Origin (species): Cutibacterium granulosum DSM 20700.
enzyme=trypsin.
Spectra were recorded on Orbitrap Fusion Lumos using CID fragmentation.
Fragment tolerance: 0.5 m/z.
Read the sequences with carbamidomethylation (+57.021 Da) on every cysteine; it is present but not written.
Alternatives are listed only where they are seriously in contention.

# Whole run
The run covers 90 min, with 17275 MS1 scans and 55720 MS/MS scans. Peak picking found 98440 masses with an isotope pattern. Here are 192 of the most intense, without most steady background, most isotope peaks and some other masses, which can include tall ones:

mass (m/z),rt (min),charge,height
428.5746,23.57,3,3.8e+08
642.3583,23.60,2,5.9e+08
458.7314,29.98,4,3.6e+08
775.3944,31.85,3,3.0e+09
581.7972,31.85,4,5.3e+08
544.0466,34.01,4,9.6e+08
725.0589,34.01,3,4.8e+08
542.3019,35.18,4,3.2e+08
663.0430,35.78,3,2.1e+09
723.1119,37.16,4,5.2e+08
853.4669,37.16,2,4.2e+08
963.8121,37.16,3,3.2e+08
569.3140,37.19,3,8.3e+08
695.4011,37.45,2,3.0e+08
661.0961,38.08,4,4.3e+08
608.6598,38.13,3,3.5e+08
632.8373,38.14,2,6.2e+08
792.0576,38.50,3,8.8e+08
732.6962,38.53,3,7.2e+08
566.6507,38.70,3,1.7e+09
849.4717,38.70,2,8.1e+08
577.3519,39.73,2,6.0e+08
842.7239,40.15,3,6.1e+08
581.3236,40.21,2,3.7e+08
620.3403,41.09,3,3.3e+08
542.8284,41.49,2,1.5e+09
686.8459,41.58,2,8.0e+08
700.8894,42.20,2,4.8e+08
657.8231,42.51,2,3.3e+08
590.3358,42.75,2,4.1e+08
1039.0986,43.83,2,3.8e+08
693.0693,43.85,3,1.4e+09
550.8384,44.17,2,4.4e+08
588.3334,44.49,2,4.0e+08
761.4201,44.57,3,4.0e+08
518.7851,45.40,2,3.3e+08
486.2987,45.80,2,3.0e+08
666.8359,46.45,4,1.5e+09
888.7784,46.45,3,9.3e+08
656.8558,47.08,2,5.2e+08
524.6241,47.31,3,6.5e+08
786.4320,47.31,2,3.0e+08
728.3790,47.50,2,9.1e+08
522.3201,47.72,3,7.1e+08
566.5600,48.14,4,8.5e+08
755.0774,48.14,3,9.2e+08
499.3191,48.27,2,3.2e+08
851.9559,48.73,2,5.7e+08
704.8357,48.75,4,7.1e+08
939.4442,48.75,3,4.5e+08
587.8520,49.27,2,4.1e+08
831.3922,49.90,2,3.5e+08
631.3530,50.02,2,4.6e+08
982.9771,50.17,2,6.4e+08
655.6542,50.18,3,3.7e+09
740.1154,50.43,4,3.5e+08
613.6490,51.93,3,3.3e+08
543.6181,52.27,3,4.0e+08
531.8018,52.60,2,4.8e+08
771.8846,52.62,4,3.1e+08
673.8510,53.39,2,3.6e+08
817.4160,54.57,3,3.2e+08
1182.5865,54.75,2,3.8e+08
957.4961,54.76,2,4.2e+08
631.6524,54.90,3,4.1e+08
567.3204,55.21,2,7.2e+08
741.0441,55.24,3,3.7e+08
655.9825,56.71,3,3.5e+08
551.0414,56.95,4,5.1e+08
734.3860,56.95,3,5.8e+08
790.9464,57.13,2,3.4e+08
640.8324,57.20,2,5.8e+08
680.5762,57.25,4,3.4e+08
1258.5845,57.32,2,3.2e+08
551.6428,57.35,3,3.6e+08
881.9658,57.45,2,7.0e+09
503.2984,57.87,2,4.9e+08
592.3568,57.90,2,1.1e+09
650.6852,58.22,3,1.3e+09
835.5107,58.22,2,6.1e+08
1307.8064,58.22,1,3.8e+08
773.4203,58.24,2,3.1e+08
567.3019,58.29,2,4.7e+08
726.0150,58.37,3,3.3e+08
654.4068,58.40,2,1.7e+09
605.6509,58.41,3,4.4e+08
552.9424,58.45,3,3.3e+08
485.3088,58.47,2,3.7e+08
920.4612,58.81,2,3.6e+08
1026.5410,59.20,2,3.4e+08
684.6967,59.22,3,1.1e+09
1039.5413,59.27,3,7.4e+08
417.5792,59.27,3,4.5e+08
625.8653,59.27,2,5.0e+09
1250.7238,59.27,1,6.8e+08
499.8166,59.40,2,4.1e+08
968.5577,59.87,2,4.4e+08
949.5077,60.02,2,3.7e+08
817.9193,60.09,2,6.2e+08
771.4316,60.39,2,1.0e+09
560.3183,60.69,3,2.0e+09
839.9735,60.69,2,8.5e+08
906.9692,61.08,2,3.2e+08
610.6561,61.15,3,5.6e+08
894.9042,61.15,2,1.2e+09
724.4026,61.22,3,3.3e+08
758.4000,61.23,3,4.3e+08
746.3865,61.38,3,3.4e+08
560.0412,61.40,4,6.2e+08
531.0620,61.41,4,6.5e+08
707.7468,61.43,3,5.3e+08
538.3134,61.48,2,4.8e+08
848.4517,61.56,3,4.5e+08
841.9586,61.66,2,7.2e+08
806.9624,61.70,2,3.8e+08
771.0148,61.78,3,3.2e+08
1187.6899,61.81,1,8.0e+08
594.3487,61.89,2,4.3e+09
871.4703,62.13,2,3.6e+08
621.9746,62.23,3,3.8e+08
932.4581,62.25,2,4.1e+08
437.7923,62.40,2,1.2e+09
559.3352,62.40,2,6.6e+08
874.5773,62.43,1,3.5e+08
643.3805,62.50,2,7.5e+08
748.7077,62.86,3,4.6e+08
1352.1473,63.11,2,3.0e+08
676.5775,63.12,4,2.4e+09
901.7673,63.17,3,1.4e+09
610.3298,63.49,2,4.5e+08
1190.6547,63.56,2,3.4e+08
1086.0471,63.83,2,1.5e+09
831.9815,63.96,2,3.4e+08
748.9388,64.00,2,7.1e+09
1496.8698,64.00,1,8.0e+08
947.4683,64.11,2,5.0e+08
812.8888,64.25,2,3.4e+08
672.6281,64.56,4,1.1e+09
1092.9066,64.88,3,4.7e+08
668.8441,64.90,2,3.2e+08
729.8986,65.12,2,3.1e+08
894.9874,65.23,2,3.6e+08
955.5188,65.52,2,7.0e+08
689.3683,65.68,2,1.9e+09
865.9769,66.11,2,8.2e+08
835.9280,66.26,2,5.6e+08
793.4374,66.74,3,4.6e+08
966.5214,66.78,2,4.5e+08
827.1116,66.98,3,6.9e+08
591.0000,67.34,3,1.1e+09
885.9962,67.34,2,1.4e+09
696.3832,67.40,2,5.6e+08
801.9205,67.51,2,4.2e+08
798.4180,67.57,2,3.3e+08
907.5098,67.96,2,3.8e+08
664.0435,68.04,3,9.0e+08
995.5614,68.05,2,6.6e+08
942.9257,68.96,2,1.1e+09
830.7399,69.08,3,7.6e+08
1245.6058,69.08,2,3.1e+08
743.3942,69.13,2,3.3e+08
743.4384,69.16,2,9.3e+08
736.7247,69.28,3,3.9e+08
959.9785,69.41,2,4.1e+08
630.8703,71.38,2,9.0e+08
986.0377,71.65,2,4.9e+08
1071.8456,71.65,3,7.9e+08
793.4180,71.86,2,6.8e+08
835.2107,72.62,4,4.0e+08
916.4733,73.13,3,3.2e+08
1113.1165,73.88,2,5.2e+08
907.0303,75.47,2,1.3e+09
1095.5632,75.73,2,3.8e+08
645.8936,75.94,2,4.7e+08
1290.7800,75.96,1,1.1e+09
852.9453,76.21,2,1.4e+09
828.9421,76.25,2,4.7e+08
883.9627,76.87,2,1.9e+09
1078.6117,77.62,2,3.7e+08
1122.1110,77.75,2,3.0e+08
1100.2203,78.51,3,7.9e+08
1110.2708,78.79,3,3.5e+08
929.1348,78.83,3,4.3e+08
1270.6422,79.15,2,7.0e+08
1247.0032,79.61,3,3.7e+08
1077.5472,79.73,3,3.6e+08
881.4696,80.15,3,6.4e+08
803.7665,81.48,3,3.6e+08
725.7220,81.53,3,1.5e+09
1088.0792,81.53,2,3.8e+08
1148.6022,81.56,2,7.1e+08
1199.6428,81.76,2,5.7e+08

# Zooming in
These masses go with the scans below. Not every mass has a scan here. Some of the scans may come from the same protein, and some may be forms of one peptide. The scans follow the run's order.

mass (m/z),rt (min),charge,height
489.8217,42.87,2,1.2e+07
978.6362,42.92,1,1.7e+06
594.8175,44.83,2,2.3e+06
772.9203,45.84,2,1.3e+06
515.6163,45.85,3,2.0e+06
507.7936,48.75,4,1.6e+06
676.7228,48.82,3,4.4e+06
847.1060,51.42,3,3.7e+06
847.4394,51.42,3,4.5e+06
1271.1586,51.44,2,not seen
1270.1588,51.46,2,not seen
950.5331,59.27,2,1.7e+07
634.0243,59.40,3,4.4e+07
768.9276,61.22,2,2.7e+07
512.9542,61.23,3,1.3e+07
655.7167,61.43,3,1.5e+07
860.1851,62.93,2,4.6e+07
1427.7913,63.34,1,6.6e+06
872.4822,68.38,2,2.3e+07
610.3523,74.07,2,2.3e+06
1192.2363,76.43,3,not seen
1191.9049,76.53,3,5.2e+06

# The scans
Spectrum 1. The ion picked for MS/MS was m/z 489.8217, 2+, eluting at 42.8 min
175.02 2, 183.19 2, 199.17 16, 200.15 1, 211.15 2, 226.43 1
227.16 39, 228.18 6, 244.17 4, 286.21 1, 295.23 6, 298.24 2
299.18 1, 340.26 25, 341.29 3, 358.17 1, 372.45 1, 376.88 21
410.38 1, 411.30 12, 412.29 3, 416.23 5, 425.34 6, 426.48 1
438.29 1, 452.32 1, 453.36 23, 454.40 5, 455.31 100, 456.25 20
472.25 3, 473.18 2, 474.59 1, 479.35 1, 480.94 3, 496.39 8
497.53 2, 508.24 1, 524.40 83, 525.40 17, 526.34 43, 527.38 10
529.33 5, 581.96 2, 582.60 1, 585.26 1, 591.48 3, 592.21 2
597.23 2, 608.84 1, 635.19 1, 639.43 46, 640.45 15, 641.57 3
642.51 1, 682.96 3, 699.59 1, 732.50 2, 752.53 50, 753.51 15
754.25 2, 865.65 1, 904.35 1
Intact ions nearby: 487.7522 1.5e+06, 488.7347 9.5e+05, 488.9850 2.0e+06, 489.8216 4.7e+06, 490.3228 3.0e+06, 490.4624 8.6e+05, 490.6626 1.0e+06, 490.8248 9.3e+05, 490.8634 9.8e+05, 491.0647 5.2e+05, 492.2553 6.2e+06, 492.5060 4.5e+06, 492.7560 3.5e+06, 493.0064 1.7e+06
Top candidate: LLIIAPPNK
How sure: very strong, 99%
Fragment ions: y4 at 455.31, b5 at 524.40, y7 at 752.53, y6 at 639.43, y5 at 526.34, b2 at 227.16, b3 at 340.26, b4 at 453.36, y7²⁺ at 376.88, y4 isotope at 456.25, b5 isotope at 525.40, a2 at 199.17, y6 isotope at 640.45, y7 isotope at 753.51, y5 isotope at 527.38, a5 at 496.39, a4 at 425.34, b4 isotope at 454.40, y2-NH3 at 244.17, prec-H2O²⁺ at 480.94

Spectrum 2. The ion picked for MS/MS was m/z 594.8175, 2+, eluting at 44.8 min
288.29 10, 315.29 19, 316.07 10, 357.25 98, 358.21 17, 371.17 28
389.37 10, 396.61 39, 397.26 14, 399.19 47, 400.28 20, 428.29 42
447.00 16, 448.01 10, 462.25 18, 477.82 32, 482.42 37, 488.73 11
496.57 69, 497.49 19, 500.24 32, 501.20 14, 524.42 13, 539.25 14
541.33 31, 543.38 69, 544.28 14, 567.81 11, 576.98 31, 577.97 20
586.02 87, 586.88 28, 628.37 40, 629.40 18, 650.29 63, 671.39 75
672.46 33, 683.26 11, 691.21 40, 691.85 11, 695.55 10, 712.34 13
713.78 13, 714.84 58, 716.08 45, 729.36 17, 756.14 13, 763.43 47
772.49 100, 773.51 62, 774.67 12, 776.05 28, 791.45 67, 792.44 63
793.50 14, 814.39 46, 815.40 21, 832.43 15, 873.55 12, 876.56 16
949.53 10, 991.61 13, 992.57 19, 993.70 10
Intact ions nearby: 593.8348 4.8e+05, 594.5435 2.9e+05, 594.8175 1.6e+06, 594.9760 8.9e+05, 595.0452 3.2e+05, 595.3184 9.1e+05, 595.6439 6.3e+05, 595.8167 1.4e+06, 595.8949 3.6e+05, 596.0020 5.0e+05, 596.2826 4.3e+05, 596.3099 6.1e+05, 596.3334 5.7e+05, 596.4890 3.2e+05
Top candidate: ESTVTGAWPLK
How sure: strong, 90%
Fragment ions: y7 at 772.49, y3 at 357.25, prec-H2O²⁺ at 586.02, y6 at 671.39, y4 at 543.38, y7 isotope at 773.51, b4-H2O at 399.19, b8-H2O at 814.39, y6 isotope at 672.46, b8-H2O isotope at 815.40, y3 isotope at 358.21, b8 at 832.43, y4 isotope at 544.28, a4 at 389.37

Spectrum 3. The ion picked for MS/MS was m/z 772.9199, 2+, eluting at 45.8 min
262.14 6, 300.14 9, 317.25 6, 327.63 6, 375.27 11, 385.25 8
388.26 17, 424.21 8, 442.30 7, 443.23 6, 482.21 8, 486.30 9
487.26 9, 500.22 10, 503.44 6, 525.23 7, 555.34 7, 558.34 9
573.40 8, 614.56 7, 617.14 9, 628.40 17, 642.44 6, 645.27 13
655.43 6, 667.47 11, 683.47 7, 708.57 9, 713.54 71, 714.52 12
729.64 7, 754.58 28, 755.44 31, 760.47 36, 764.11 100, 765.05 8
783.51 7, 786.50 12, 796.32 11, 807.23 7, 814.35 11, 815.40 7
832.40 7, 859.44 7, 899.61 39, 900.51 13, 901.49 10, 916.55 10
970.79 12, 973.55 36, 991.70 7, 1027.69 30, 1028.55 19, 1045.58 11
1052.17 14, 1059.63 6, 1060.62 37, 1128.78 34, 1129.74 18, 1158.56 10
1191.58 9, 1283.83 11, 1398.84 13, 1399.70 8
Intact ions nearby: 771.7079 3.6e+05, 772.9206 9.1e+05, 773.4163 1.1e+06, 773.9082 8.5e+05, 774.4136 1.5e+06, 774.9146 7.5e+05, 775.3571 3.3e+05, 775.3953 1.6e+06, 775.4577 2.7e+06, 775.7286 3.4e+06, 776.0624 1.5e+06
Against scan 2, the neutral mass is about 356.20 Da heavier. The peaks in common include that scan's b8. Moved by the same mass: scan 2's y3 to 713.54 (y6 here), y4 to 899.61 (y7 here), y6 to 1027.69 (y9 here), y7 to 1128.78 (y10 here).
Top candidate: ESTVTGAWPLKIDK
How sure: very strong, 99%
Fragment ions: prec-H2O²⁺ at 764.11, y6 at 713.54, y7 at 899.61, y10 at 1128.78, y9 at 1027.69, y9 isotope at 1028.55, y10 isotope at 1129.74, b7-H2O at 628.40, y7 isotope at 900.51, b13 at 1398.84, y6 isotope at 714.52, y8 at 970.79, y3 at 375.27, b12 at 1283.83, b5-H2O at 500.22, b6-NH3 at 558.34, y13²⁺ at 708.57, b3-H2O at 300.14, b13 isotope at 1399.70, y11²⁺ at 614.56, b8 at 832.40, y4 at 503.44, y2 at 262.14, b12²⁺ at 642.44

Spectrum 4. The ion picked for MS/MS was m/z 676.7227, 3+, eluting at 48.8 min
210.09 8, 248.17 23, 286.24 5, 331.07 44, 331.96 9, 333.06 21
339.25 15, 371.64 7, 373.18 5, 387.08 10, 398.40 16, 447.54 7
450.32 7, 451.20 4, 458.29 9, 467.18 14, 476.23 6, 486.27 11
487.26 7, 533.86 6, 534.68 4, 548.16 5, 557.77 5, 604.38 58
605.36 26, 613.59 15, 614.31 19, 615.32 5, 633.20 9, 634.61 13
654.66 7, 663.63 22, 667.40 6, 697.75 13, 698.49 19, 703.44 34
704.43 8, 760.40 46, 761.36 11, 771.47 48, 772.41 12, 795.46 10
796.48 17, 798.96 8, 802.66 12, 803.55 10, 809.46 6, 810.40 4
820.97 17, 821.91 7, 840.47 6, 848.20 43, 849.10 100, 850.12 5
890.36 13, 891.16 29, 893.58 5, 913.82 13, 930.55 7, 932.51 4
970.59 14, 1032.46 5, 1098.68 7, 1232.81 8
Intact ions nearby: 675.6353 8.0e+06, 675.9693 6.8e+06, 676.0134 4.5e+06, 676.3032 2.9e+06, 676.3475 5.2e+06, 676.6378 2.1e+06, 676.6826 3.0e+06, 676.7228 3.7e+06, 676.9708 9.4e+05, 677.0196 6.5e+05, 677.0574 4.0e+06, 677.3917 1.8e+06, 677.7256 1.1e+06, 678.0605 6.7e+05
Top candidate: RGQAVTFPLQQVVPGFRK
How sure: very strong, 99%
Fragment ions: y5 at 604.38, b7 at 760.40, y6 at 703.44, y5 isotope at 605.36, b12²⁺ at 663.63, b11²⁺ at 614.31, b9 at 970.59, y7 at 802.66, b9²⁺ at 486.27, y6 isotope at 704.43, b10 at 1098.68, y8 at 930.55, y3 at 450.32, b8-NH3 at 840.47, y2-NH3 at 286.24, b17-H2O²⁺ at 932.51

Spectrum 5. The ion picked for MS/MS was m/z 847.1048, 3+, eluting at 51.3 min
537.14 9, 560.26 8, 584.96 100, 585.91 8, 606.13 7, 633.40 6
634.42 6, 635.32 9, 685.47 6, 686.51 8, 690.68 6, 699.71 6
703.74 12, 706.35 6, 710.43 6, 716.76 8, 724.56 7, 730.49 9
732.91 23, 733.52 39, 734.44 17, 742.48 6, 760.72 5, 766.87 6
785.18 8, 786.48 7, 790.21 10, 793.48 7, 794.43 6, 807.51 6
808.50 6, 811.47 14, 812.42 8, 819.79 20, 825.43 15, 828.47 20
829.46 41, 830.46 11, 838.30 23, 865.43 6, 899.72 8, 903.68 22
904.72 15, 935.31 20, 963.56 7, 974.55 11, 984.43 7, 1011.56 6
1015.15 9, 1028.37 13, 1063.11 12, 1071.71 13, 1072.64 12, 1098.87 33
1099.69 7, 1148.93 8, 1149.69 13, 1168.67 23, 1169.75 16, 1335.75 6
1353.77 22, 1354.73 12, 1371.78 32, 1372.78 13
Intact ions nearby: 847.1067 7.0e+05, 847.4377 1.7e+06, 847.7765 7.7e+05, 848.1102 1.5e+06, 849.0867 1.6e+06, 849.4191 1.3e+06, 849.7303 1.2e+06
Top candidate: ELTPTEATGEKVDPPAGLPTVSMAK
How sure: strong, 90%
Fragment ions: y12²⁺ at 584.96, y8-NH3 at 829.46, y7 at 733.52, y22²⁺ at 1098.87, b13 at 1371.78, y12 at 1168.67, y22³⁺ at 732.91, y9 at 903.68, b13-H2O at 1353.77, y19²⁺ at 935.31, y8-H2O at 828.47, y7 isotope at 734.44, y12 isotope at 1169.75, b8-H2O at 825.43, y9 isotope at 904.72, y11 at 1071.71, b13 isotope at 1372.78, b13-H2O isotope at 1354.73, y10 at 974.55, y8-NH3 isotope at 830.46, y18²⁺ at 899.72, b13²⁺ at 686.51, b7 at 742.48, b10-H2O at 1011.56, y13-H2O²⁺ at 633.40

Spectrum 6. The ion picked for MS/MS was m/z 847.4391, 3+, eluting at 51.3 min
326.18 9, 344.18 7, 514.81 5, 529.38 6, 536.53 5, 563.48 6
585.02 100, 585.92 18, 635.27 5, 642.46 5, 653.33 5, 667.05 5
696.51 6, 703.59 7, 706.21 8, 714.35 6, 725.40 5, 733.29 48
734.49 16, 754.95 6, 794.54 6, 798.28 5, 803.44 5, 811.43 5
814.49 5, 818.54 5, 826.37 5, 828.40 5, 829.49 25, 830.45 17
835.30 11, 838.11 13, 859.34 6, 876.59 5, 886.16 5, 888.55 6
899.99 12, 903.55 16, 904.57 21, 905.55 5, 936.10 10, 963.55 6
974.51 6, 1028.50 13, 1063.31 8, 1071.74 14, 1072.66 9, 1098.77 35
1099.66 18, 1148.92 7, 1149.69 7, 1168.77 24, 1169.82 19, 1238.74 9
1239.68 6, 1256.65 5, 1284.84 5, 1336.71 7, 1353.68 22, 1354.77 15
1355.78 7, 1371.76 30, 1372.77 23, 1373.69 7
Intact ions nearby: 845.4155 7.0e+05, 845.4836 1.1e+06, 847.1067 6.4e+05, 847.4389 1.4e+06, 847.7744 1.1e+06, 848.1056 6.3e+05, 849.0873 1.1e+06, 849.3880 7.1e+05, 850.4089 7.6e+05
Top candidate: ELTPTEATGEKVDPPAGLPTVSMAK isolated at M+1
How sure: strong, 90%
Fragment ions: y12²⁺ at 585.02, y7 at 733.29, y22²⁺ at 1098.77, b13 at 1371.76, y8-NH3 at 829.49, y12 at 1168.77, b13 isotope at 1372.77, b13-H2O at 1353.68, y12 isotope at 1169.82, y8-NH3 isotope at 830.45, y9 at 903.55, b13-H2O isotope at 1354.77, y11 at 1071.74, y11 isotope at 1072.66, b12-H2O at 1238.74, b3-H2O at 326.18, b3 at 344.18, y10 at 974.51, y11²⁺ at 536.53, y13²⁺ at 642.46, b6-H2O at 653.33, b12 at 1256.65

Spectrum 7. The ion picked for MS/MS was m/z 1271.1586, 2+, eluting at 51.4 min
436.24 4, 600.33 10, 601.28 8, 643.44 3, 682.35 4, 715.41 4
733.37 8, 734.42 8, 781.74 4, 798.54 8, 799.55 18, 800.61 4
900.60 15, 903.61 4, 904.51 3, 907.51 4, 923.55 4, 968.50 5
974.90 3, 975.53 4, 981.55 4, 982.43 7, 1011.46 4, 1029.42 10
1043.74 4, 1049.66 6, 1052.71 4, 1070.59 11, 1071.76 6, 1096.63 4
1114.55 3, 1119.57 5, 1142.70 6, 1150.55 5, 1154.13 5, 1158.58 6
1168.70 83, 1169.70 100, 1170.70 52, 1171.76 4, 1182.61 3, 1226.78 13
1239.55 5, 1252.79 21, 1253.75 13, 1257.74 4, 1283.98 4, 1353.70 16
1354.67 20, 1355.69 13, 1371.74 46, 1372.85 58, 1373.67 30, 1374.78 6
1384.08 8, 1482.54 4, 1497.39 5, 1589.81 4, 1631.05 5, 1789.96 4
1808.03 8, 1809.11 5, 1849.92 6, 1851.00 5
Top candidate: ELTPTEATGEKVDPPAGLPTVSMAK isolated at M+2
How sure: strong, 90%
Fragment ions: y12 at 1168.70, b13 at 1371.74, b13-NH3 at 1354.67, b13-H2O at 1353.70, b9 at 900.60, b13-NH3 isotope at 1355.69, b10 at 1029.42, y7 at 733.37, b12-NH3 at 1239.55, y12-H2O at 1150.55, y4 at 436.24, b10-H2O at 1011.46, y9 at 903.61, y7-H2O at 715.41, b18-NH3 at 1789.96, a6 at 643.44

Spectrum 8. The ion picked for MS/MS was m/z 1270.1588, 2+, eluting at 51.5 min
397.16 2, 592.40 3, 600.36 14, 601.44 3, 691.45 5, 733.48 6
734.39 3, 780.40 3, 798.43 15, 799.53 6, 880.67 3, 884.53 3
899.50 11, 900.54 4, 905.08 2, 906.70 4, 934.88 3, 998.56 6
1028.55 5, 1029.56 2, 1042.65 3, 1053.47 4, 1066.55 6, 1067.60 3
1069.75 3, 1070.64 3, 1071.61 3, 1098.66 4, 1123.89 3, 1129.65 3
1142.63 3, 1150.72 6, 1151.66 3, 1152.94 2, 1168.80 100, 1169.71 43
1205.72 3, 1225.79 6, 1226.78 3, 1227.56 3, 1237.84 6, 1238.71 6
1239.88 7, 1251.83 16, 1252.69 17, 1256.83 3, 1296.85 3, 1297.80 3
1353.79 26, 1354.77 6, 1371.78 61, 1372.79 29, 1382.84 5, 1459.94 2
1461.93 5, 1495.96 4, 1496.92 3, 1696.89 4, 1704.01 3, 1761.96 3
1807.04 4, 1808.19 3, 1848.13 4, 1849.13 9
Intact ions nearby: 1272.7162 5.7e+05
Same neutral mass as scan 5, at another charge and at about the same time. The peaks in common include that scan's b13, y7, y12, y18²⁺ and y22²⁺.
Top candidate: ELTPTEATGEKVDPPAGLPTVSMAK
How sure: very strong, 99%
Fragment ions: y12 at 1168.80, b13 at 1371.78, y12 isotope at 1169.71, b13 isotope at 1372.79, b13-H2O at 1353.79, y18²⁺ at 899.50, y12-H2O at 1150.72, y7 at 733.48, y14 at 1382.84, b18 at 1807.04, y22²⁺ at 1098.66, y17 at 1696.89, b12 at 1256.83, a11 at 1129.65, y24²⁺ at 1205.72, b18 isotope at 1808.19, y7 isotope at 734.39

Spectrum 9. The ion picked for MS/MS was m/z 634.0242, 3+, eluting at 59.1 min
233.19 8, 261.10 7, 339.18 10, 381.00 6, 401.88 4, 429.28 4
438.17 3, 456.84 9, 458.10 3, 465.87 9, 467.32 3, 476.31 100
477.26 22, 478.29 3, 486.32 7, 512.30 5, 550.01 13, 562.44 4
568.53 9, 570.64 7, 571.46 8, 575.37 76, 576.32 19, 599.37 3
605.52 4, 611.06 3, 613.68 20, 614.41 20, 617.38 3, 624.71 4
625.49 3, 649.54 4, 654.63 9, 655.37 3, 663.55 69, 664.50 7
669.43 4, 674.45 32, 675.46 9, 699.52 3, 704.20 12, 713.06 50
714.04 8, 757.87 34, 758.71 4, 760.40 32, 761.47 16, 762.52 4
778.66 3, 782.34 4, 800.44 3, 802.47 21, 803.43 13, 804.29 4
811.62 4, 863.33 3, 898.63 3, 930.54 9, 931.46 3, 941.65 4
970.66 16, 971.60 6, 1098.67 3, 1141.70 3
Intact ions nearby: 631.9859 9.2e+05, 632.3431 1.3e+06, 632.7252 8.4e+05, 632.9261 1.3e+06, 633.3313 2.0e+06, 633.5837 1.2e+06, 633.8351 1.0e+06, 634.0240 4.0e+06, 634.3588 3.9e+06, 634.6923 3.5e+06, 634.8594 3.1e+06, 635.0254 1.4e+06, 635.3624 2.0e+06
Relative to scan 4, the neutral mass is about 128.10 Da lighter. The peaks in common include scan 4's b7, b9, b10 and b12²⁺. Shifted by that mass, divided by the ion's charge: scan 4's b11²⁺ to 550.01 (b10²⁺ here), y5 to 476.31 (y4 here), y6 to 575.37 (y5 here), y7 to 674.45 (y6 here), y8 to 802.47 (y7 here).
Top candidate: RGQAVTFPLQQVVPGFR
How sure: very strong, 99%
Fragment ions: y4 at 476.31, y5 at 575.37, b12²⁺ at 663.55, b13²⁺ at 713.06, y6 at 674.45, b7 at 760.40, y4 isotope at 477.26, y7 at 802.47, b11²⁺ at 613.68, y5 isotope at 576.32, b9 at 970.66, y7 isotope at 803.43, b10²⁺ at 550.01, b13-H2O²⁺ at 704.20, y8 at 930.54, y8²⁺ at 465.87, b12-H2O²⁺ at 654.63, y6 isotope at 675.46, b9 isotope at 971.60, b5 at 512.30, b8²⁺ at 429.28, y7²⁺ at 401.88, y8 isotope at 931.46, b10 at 1098.67

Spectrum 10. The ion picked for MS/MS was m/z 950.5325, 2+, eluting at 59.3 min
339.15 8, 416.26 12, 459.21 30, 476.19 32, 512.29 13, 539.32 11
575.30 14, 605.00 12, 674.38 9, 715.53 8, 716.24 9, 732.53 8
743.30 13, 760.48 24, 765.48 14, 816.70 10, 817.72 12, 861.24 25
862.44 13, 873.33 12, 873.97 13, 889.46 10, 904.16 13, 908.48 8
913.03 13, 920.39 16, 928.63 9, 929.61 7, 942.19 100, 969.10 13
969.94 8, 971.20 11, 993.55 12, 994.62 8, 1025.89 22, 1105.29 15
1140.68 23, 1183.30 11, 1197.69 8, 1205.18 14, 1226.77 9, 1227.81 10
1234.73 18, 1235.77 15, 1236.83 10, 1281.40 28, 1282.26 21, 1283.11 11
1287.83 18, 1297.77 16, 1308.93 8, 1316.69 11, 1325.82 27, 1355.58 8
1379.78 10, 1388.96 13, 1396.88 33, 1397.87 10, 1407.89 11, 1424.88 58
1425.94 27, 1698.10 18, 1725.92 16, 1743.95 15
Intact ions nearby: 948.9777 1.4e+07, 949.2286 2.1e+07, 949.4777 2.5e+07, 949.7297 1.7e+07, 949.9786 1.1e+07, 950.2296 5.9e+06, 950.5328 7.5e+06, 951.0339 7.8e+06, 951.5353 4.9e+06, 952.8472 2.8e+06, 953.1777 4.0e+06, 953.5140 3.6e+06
Same neutral mass as scan 9, at another charge and at about the same time. The peaks in common include scan 9's b5, b7, y4, y5 and y6.
Top candidate: RGQAVTFPLQQVVPGFR
How sure: very strong, 99%
Fragment ions: b13 at 1424.88, a13 at 1396.88, y4 at 476.19, y4-NH3 at 459.21, b13 isotope at 1425.94, b12 at 1325.82, b7 at 760.48, y10 at 1140.68, y11 at 1287.83, a12 at 1297.77, b16 at 1725.92, y16 at 1743.95, y5 at 575.30, b7-NH3 at 743.30, b5 at 512.29, y12 at 1388.96, b13-NH3 at 1407.89, y6 at 674.38, b11 at 1226.77, a7 at 732.53, b12-NH3 at 1308.93

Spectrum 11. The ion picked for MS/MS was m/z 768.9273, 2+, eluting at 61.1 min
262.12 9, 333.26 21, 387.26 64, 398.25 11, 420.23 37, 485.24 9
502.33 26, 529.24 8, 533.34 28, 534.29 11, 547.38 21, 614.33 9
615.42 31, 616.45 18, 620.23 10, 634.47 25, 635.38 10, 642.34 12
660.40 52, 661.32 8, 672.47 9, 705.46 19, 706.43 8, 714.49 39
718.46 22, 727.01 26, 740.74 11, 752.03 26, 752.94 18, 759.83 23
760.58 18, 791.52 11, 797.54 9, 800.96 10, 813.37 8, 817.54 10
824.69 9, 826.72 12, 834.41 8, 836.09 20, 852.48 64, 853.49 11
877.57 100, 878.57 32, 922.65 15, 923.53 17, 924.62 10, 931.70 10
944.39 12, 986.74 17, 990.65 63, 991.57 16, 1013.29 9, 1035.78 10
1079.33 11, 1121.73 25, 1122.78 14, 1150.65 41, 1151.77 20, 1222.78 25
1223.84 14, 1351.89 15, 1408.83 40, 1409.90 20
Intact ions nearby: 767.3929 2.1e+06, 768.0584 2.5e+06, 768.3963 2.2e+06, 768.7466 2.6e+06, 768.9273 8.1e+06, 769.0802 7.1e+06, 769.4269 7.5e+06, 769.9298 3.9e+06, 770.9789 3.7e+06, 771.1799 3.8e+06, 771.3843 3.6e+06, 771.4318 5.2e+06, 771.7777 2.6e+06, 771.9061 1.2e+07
Top candidate: KGETMIYVIDVLR
How sure: very strong, 99%
Fragment ions: y7 at 877.57, y3 at 387.26, y8 at 990.65, b6 at 660.40, b10 at 1150.65, y12 at 1408.83, y6 at 714.49, y7 isotope at 878.57, y5 at 615.42, y4 at 502.33, y10 at 1222.78, y9 at 1121.73, prec-H2O²⁺ at 759.83, b5 at 547.38, b10 isotope at 1151.77, y12 isotope at 1409.90, y8 isotope at 991.57, y11 at 1351.89, b8 at 922.65, y10 isotope at 1223.84, y9 isotope at 1122.78, b6-H2O at 642.34, b4-H2O at 398.25, b6 isotope at 661.32, b5-H2O at 529.24

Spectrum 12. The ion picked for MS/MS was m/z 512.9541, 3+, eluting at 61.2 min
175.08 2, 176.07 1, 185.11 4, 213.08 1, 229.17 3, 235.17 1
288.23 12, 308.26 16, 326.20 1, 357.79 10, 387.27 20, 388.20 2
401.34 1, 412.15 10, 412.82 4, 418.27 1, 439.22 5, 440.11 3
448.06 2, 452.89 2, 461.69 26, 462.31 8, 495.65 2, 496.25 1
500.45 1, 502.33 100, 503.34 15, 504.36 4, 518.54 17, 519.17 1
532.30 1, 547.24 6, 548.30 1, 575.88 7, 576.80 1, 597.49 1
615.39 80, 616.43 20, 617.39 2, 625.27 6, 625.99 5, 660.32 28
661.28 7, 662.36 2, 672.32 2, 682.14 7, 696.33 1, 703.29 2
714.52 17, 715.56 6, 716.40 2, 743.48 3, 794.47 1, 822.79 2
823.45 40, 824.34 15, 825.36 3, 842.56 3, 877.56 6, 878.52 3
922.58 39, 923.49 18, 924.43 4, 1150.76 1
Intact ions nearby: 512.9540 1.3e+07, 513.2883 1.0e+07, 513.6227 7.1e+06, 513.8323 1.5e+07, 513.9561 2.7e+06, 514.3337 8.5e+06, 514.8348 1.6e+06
The same neutral mass as scan 11, in a different charge state and at about the same time. The peaks in common include scan 11's b5, b6, b8, y3, y4, y5, y6 and y7.
Top candidate: KGETMIYVIDVLR
How sure: very strong, 99%
Fragment ions: y4 at 502.33, y5 at 615.39, b7 at 823.45, b8 at 922.58, b6 at 660.32, b8²⁺ at 461.69, y5 isotope at 616.43, y3 at 387.27, b8 isotope at 923.49, y6 at 714.52, b9²⁺ at 518.54, y5²⁺ at 308.26, y4 isotope at 503.34, b7 isotope at 824.34, y2 at 288.23, b7²⁺ at 412.15, y6²⁺ at 357.79, b12²⁺ at 682.14, b10²⁺ at 575.88, b6 isotope at 661.28, y6 isotope at 715.56, b11²⁺ at 625.27, b5 at 547.24, y7 at 877.56, y7²⁺ at 439.22, y7 isotope at 878.52, b5 isotope at 548.30

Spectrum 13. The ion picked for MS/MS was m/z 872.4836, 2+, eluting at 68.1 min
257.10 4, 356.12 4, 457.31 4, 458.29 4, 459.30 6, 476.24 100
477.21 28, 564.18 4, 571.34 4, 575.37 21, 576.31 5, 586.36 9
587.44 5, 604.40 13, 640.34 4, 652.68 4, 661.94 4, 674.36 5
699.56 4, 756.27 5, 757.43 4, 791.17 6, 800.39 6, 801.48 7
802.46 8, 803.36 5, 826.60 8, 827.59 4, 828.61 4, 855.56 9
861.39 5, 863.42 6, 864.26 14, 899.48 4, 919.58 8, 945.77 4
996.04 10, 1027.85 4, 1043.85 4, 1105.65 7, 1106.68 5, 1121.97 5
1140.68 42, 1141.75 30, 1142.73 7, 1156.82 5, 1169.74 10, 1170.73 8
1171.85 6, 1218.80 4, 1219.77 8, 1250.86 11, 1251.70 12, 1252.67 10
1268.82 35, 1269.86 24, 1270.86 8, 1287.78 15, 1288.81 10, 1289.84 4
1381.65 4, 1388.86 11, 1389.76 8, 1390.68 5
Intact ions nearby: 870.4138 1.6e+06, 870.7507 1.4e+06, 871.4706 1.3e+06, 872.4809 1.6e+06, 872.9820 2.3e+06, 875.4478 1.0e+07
Compared with scan 10, this peptide measures about 156.10 Da lighter. The peaks in common include that scan's y4, y5, y6, y10, y11 and y12. Moved by the same mass: that scan's b5 to 356.12 (b4 here), b7 to 604.40 (b6 here), b12 to 1169.74 (b11 here), b13 to 1268.82 (b12 here).
Top candidate: GQAVTFPLQQVVPGFR
How sure: very strong, 99%
Fragment ions: y4 at 476.24, y10 at 1140.68, b12 at 1268.82, y10 isotope at 1141.75, y4 isotope at 477.21, b12 isotope at 1269.86, y5 at 575.37, y11 at 1287.78, b6 at 604.40, b12-NH3 at 1251.70, b12-H2O at 1250.86, y12 at 1388.86, b11 at 1169.74, b12-NH3 isotope at 1252.67, y11 isotope at 1288.81, b6-H2O at 586.36, y7 at 802.46, y12 isotope at 1389.76, b11 isotope at 1170.73, y4-NH3 at 459.30, y7 isotope at 803.36, y6 at 674.36, b3 at 257.10, b5 at 457.31, b4 at 356.12

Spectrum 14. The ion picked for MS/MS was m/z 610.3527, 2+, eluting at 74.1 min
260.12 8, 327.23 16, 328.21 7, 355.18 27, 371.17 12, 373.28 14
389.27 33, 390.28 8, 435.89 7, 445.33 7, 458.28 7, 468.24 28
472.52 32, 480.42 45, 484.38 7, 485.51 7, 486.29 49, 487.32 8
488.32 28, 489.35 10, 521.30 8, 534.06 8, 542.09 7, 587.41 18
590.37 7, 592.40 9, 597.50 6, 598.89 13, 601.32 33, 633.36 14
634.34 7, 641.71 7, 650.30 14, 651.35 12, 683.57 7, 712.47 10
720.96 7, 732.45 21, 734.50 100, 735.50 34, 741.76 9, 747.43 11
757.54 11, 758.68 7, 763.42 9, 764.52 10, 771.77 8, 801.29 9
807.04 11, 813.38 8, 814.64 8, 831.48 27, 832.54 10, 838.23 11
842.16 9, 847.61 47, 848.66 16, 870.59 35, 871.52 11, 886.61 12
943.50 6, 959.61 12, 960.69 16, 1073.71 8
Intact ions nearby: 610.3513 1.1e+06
Top candidate: GDSLIFVVEIK
How sure: very strong, 99%
Fragment ions: y6 at 734.50, b5 at 486.29, y7 at 847.61, y6 isotope at 735.50, prec-H2O²⁺ at 601.32, y3 at 389.27, b5-H2O at 468.24, y4 at 488.32, b8 at 831.48, b4-H2O at 355.18, b7 at 732.45, y5 at 587.41, y7 isotope at 848.66, y8 at 960.69, b6 at 633.36, b4 at 373.28, b8 isotope at 832.54, y4 isotope at 489.35, y3 isotope at 390.28, b3 at 260.12, b10 at 1073.71, b5 isotope at 487.32, b6 isotope at 634.34, a5 at 458.28

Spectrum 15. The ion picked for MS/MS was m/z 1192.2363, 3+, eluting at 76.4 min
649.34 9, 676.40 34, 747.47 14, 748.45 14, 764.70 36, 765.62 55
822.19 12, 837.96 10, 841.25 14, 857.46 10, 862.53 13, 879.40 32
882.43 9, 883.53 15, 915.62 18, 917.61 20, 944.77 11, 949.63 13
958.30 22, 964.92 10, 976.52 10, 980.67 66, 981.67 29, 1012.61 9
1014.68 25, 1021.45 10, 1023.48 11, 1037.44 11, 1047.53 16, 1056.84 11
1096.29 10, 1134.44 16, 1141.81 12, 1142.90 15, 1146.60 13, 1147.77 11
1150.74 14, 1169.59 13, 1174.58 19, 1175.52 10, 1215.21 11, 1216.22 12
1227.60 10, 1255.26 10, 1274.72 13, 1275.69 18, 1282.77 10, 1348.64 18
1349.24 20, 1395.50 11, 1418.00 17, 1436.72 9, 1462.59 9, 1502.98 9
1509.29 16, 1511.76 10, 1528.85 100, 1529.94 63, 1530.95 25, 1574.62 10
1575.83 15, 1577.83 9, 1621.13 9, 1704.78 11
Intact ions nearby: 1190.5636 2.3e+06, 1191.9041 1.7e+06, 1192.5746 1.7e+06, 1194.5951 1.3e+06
Top candidate: VVDDGYDDPGIQGMLQQTIPAWQ(+0.98)EGLAGQTAGSR
How sure: weak, 60%
Lower-ranked matches: other, weak, 40%
Fragment ions: y15²⁺ at 765.62, b7 at 764.70, y7 at 676.40, b8 at 879.40, b19-H2O²⁺ at 1014.68, y10 at 917.61, b15 at 1575.83, y8 at 747.47, b11 at 1146.60, b12 at 1274.72, y16²⁺ at 822.19, b11 isotope at 1147.77, y23²⁺ at 1215.21, b9 at 976.52, y15-H2O at 1511.76, b14 at 1462.59, b6 at 649.34

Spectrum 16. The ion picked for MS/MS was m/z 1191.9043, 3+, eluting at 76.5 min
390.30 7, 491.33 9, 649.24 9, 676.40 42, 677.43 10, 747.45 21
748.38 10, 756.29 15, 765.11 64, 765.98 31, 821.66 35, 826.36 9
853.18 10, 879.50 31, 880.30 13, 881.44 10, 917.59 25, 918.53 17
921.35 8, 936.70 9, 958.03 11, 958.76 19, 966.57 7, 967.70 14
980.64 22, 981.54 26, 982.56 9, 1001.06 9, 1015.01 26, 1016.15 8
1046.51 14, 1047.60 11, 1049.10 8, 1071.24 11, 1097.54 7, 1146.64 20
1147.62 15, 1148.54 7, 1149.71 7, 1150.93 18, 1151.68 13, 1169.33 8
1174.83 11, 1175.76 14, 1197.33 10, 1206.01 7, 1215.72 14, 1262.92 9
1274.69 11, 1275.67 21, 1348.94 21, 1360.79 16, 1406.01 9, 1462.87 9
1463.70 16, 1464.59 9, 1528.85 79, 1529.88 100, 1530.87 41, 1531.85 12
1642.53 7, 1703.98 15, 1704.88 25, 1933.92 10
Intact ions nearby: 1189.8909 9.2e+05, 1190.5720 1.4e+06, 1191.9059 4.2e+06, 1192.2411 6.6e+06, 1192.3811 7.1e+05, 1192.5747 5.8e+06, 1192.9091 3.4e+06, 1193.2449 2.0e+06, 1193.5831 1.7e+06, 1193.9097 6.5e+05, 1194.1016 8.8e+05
Top candidate: VVDDGYDDPGIQGMLQQTIPAWQEGLAGQTAGSR
How sure: very strong, 99%
Fragment ions: y15 at 1528.85, y15²⁺ at 765.11, y7 at 676.40, y16²⁺ at 821.66, b8 at 879.50, y10 at 917.59, y8 at 747.45, b11 at 1146.64, y22²⁺ at 1150.93, y10 isotope at 918.53, y28²⁺ at 1463.70, y13 at 1360.79, b11 isotope at 1147.62, b16 at 1703.98, y11 at 1046.51, b8 isotope at 880.30, b18-H2O²⁺ at 958.03, b12 at 1274.69, y12 at 1174.83, y11 isotope at 1047.60, y7 isotope at 677.43, y8 isotope at 748.38, y5 at 491.33, y27²⁺ at 1406.01, y4 at 390.30

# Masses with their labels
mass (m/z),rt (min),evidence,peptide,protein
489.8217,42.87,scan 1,LLIIAPPNK,Peptidyl-prolyl cis-trans isomerase (A0A9X5LUM7)
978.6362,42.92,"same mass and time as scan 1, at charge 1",LLIIAPPNK,Peptidyl-prolyl cis-trans isomerase (A0A9X5LUM7)
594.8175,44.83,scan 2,ESTVTGAWPLK,Peptidyl-prolyl cis-trans isomerase (A0A9X5LUM7)
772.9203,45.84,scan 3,ESTVTGAWPLKIDK,Peptidyl-prolyl cis-trans isomerase (A0A9X5LUM7)
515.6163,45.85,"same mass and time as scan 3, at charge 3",ESTVTGAWPLKIDK,Peptidyl-prolyl cis-trans isomerase (A0A9X5LUM7)
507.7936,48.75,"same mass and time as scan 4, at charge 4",RGQAVTFPLQQVVPGFRK,Peptidyl-prolyl cis-trans isomerase (A0A9X5LUM7)
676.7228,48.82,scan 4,RGQAVTFPLQQVVPGFRK,Peptidyl-prolyl cis-trans isomerase (A0A9X5LUM7)
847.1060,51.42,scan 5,ELTPTEATGEKVDPPAGLPTVSMAK,Peptidyl-prolyl cis-trans isomerase (A0A9X5LUM7)
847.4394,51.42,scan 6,ELTPTEATGEKVDPPAGLPTVSMAK isolated at M+1,Peptidyl-prolyl cis-trans isomerase (A0A9X5LUM7)
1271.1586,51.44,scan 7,ELTPTEATGEKVDPPAGLPTVSMAK isolated at M+2,Peptidyl-prolyl cis-trans isomerase (A0A9X5LUM7)
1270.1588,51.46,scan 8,ELTPTEATGEKVDPPAGLPTVSMAK,Peptidyl-prolyl cis-trans isomerase (A0A9X5LUM7)
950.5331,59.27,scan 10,RGQAVTFPLQQVVPGFR,Peptidyl-prolyl cis-trans isomerase (A0A9X5LUM7)
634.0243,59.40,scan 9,RGQAVTFPLQQVVPGFR,Peptidyl-prolyl cis-trans isomerase (A0A9X5LUM7)
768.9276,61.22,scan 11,KGETMIYVIDVLR,Peptidyl-prolyl cis-trans isomerase (A0A9X5LUM7)
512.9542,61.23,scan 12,KGETMIYVIDVLR,Peptidyl-prolyl cis-trans isomerase (A0A9X5LUM7)
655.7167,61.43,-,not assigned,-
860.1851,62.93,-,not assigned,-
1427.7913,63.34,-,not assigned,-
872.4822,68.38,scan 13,GQAVTFPLQQVVPGFR,Peptidyl-prolyl cis-trans isomerase (A0A9X5LUM7)
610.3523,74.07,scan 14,GDSLIFVVEIK,Peptidyl-prolyl cis-trans isomerase (A0A9X5LUM7)
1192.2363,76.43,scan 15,VVDDGYDDPGIQGMLQQTIPAWQ(+0.98)EGLAGQTAGSR (uncertain),"Peptidyl-prolyl cis-trans isomerase (A0A9X5LUM7), if the peptide is right"
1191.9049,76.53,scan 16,VVDDGYDDPGIQGMLQQTIPAWQEGLAGQTAGSR,Peptidyl-prolyl cis-trans isomerase (A0A9X5LUM7)

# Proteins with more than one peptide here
- Scans 1, 2, 3, 4, 5, 6, 7, 8, 9, 10, 11, 12, 13, 14 and 16: 10 peptides of Peptidyl-prolyl cis-trans isomerase (L860_03380, A0A9X5LUM7). These scans cover residues 16-29, 70-87, 122-157, 206-248 and 261-273 of its 277 residues. Scan 15 may belong here too.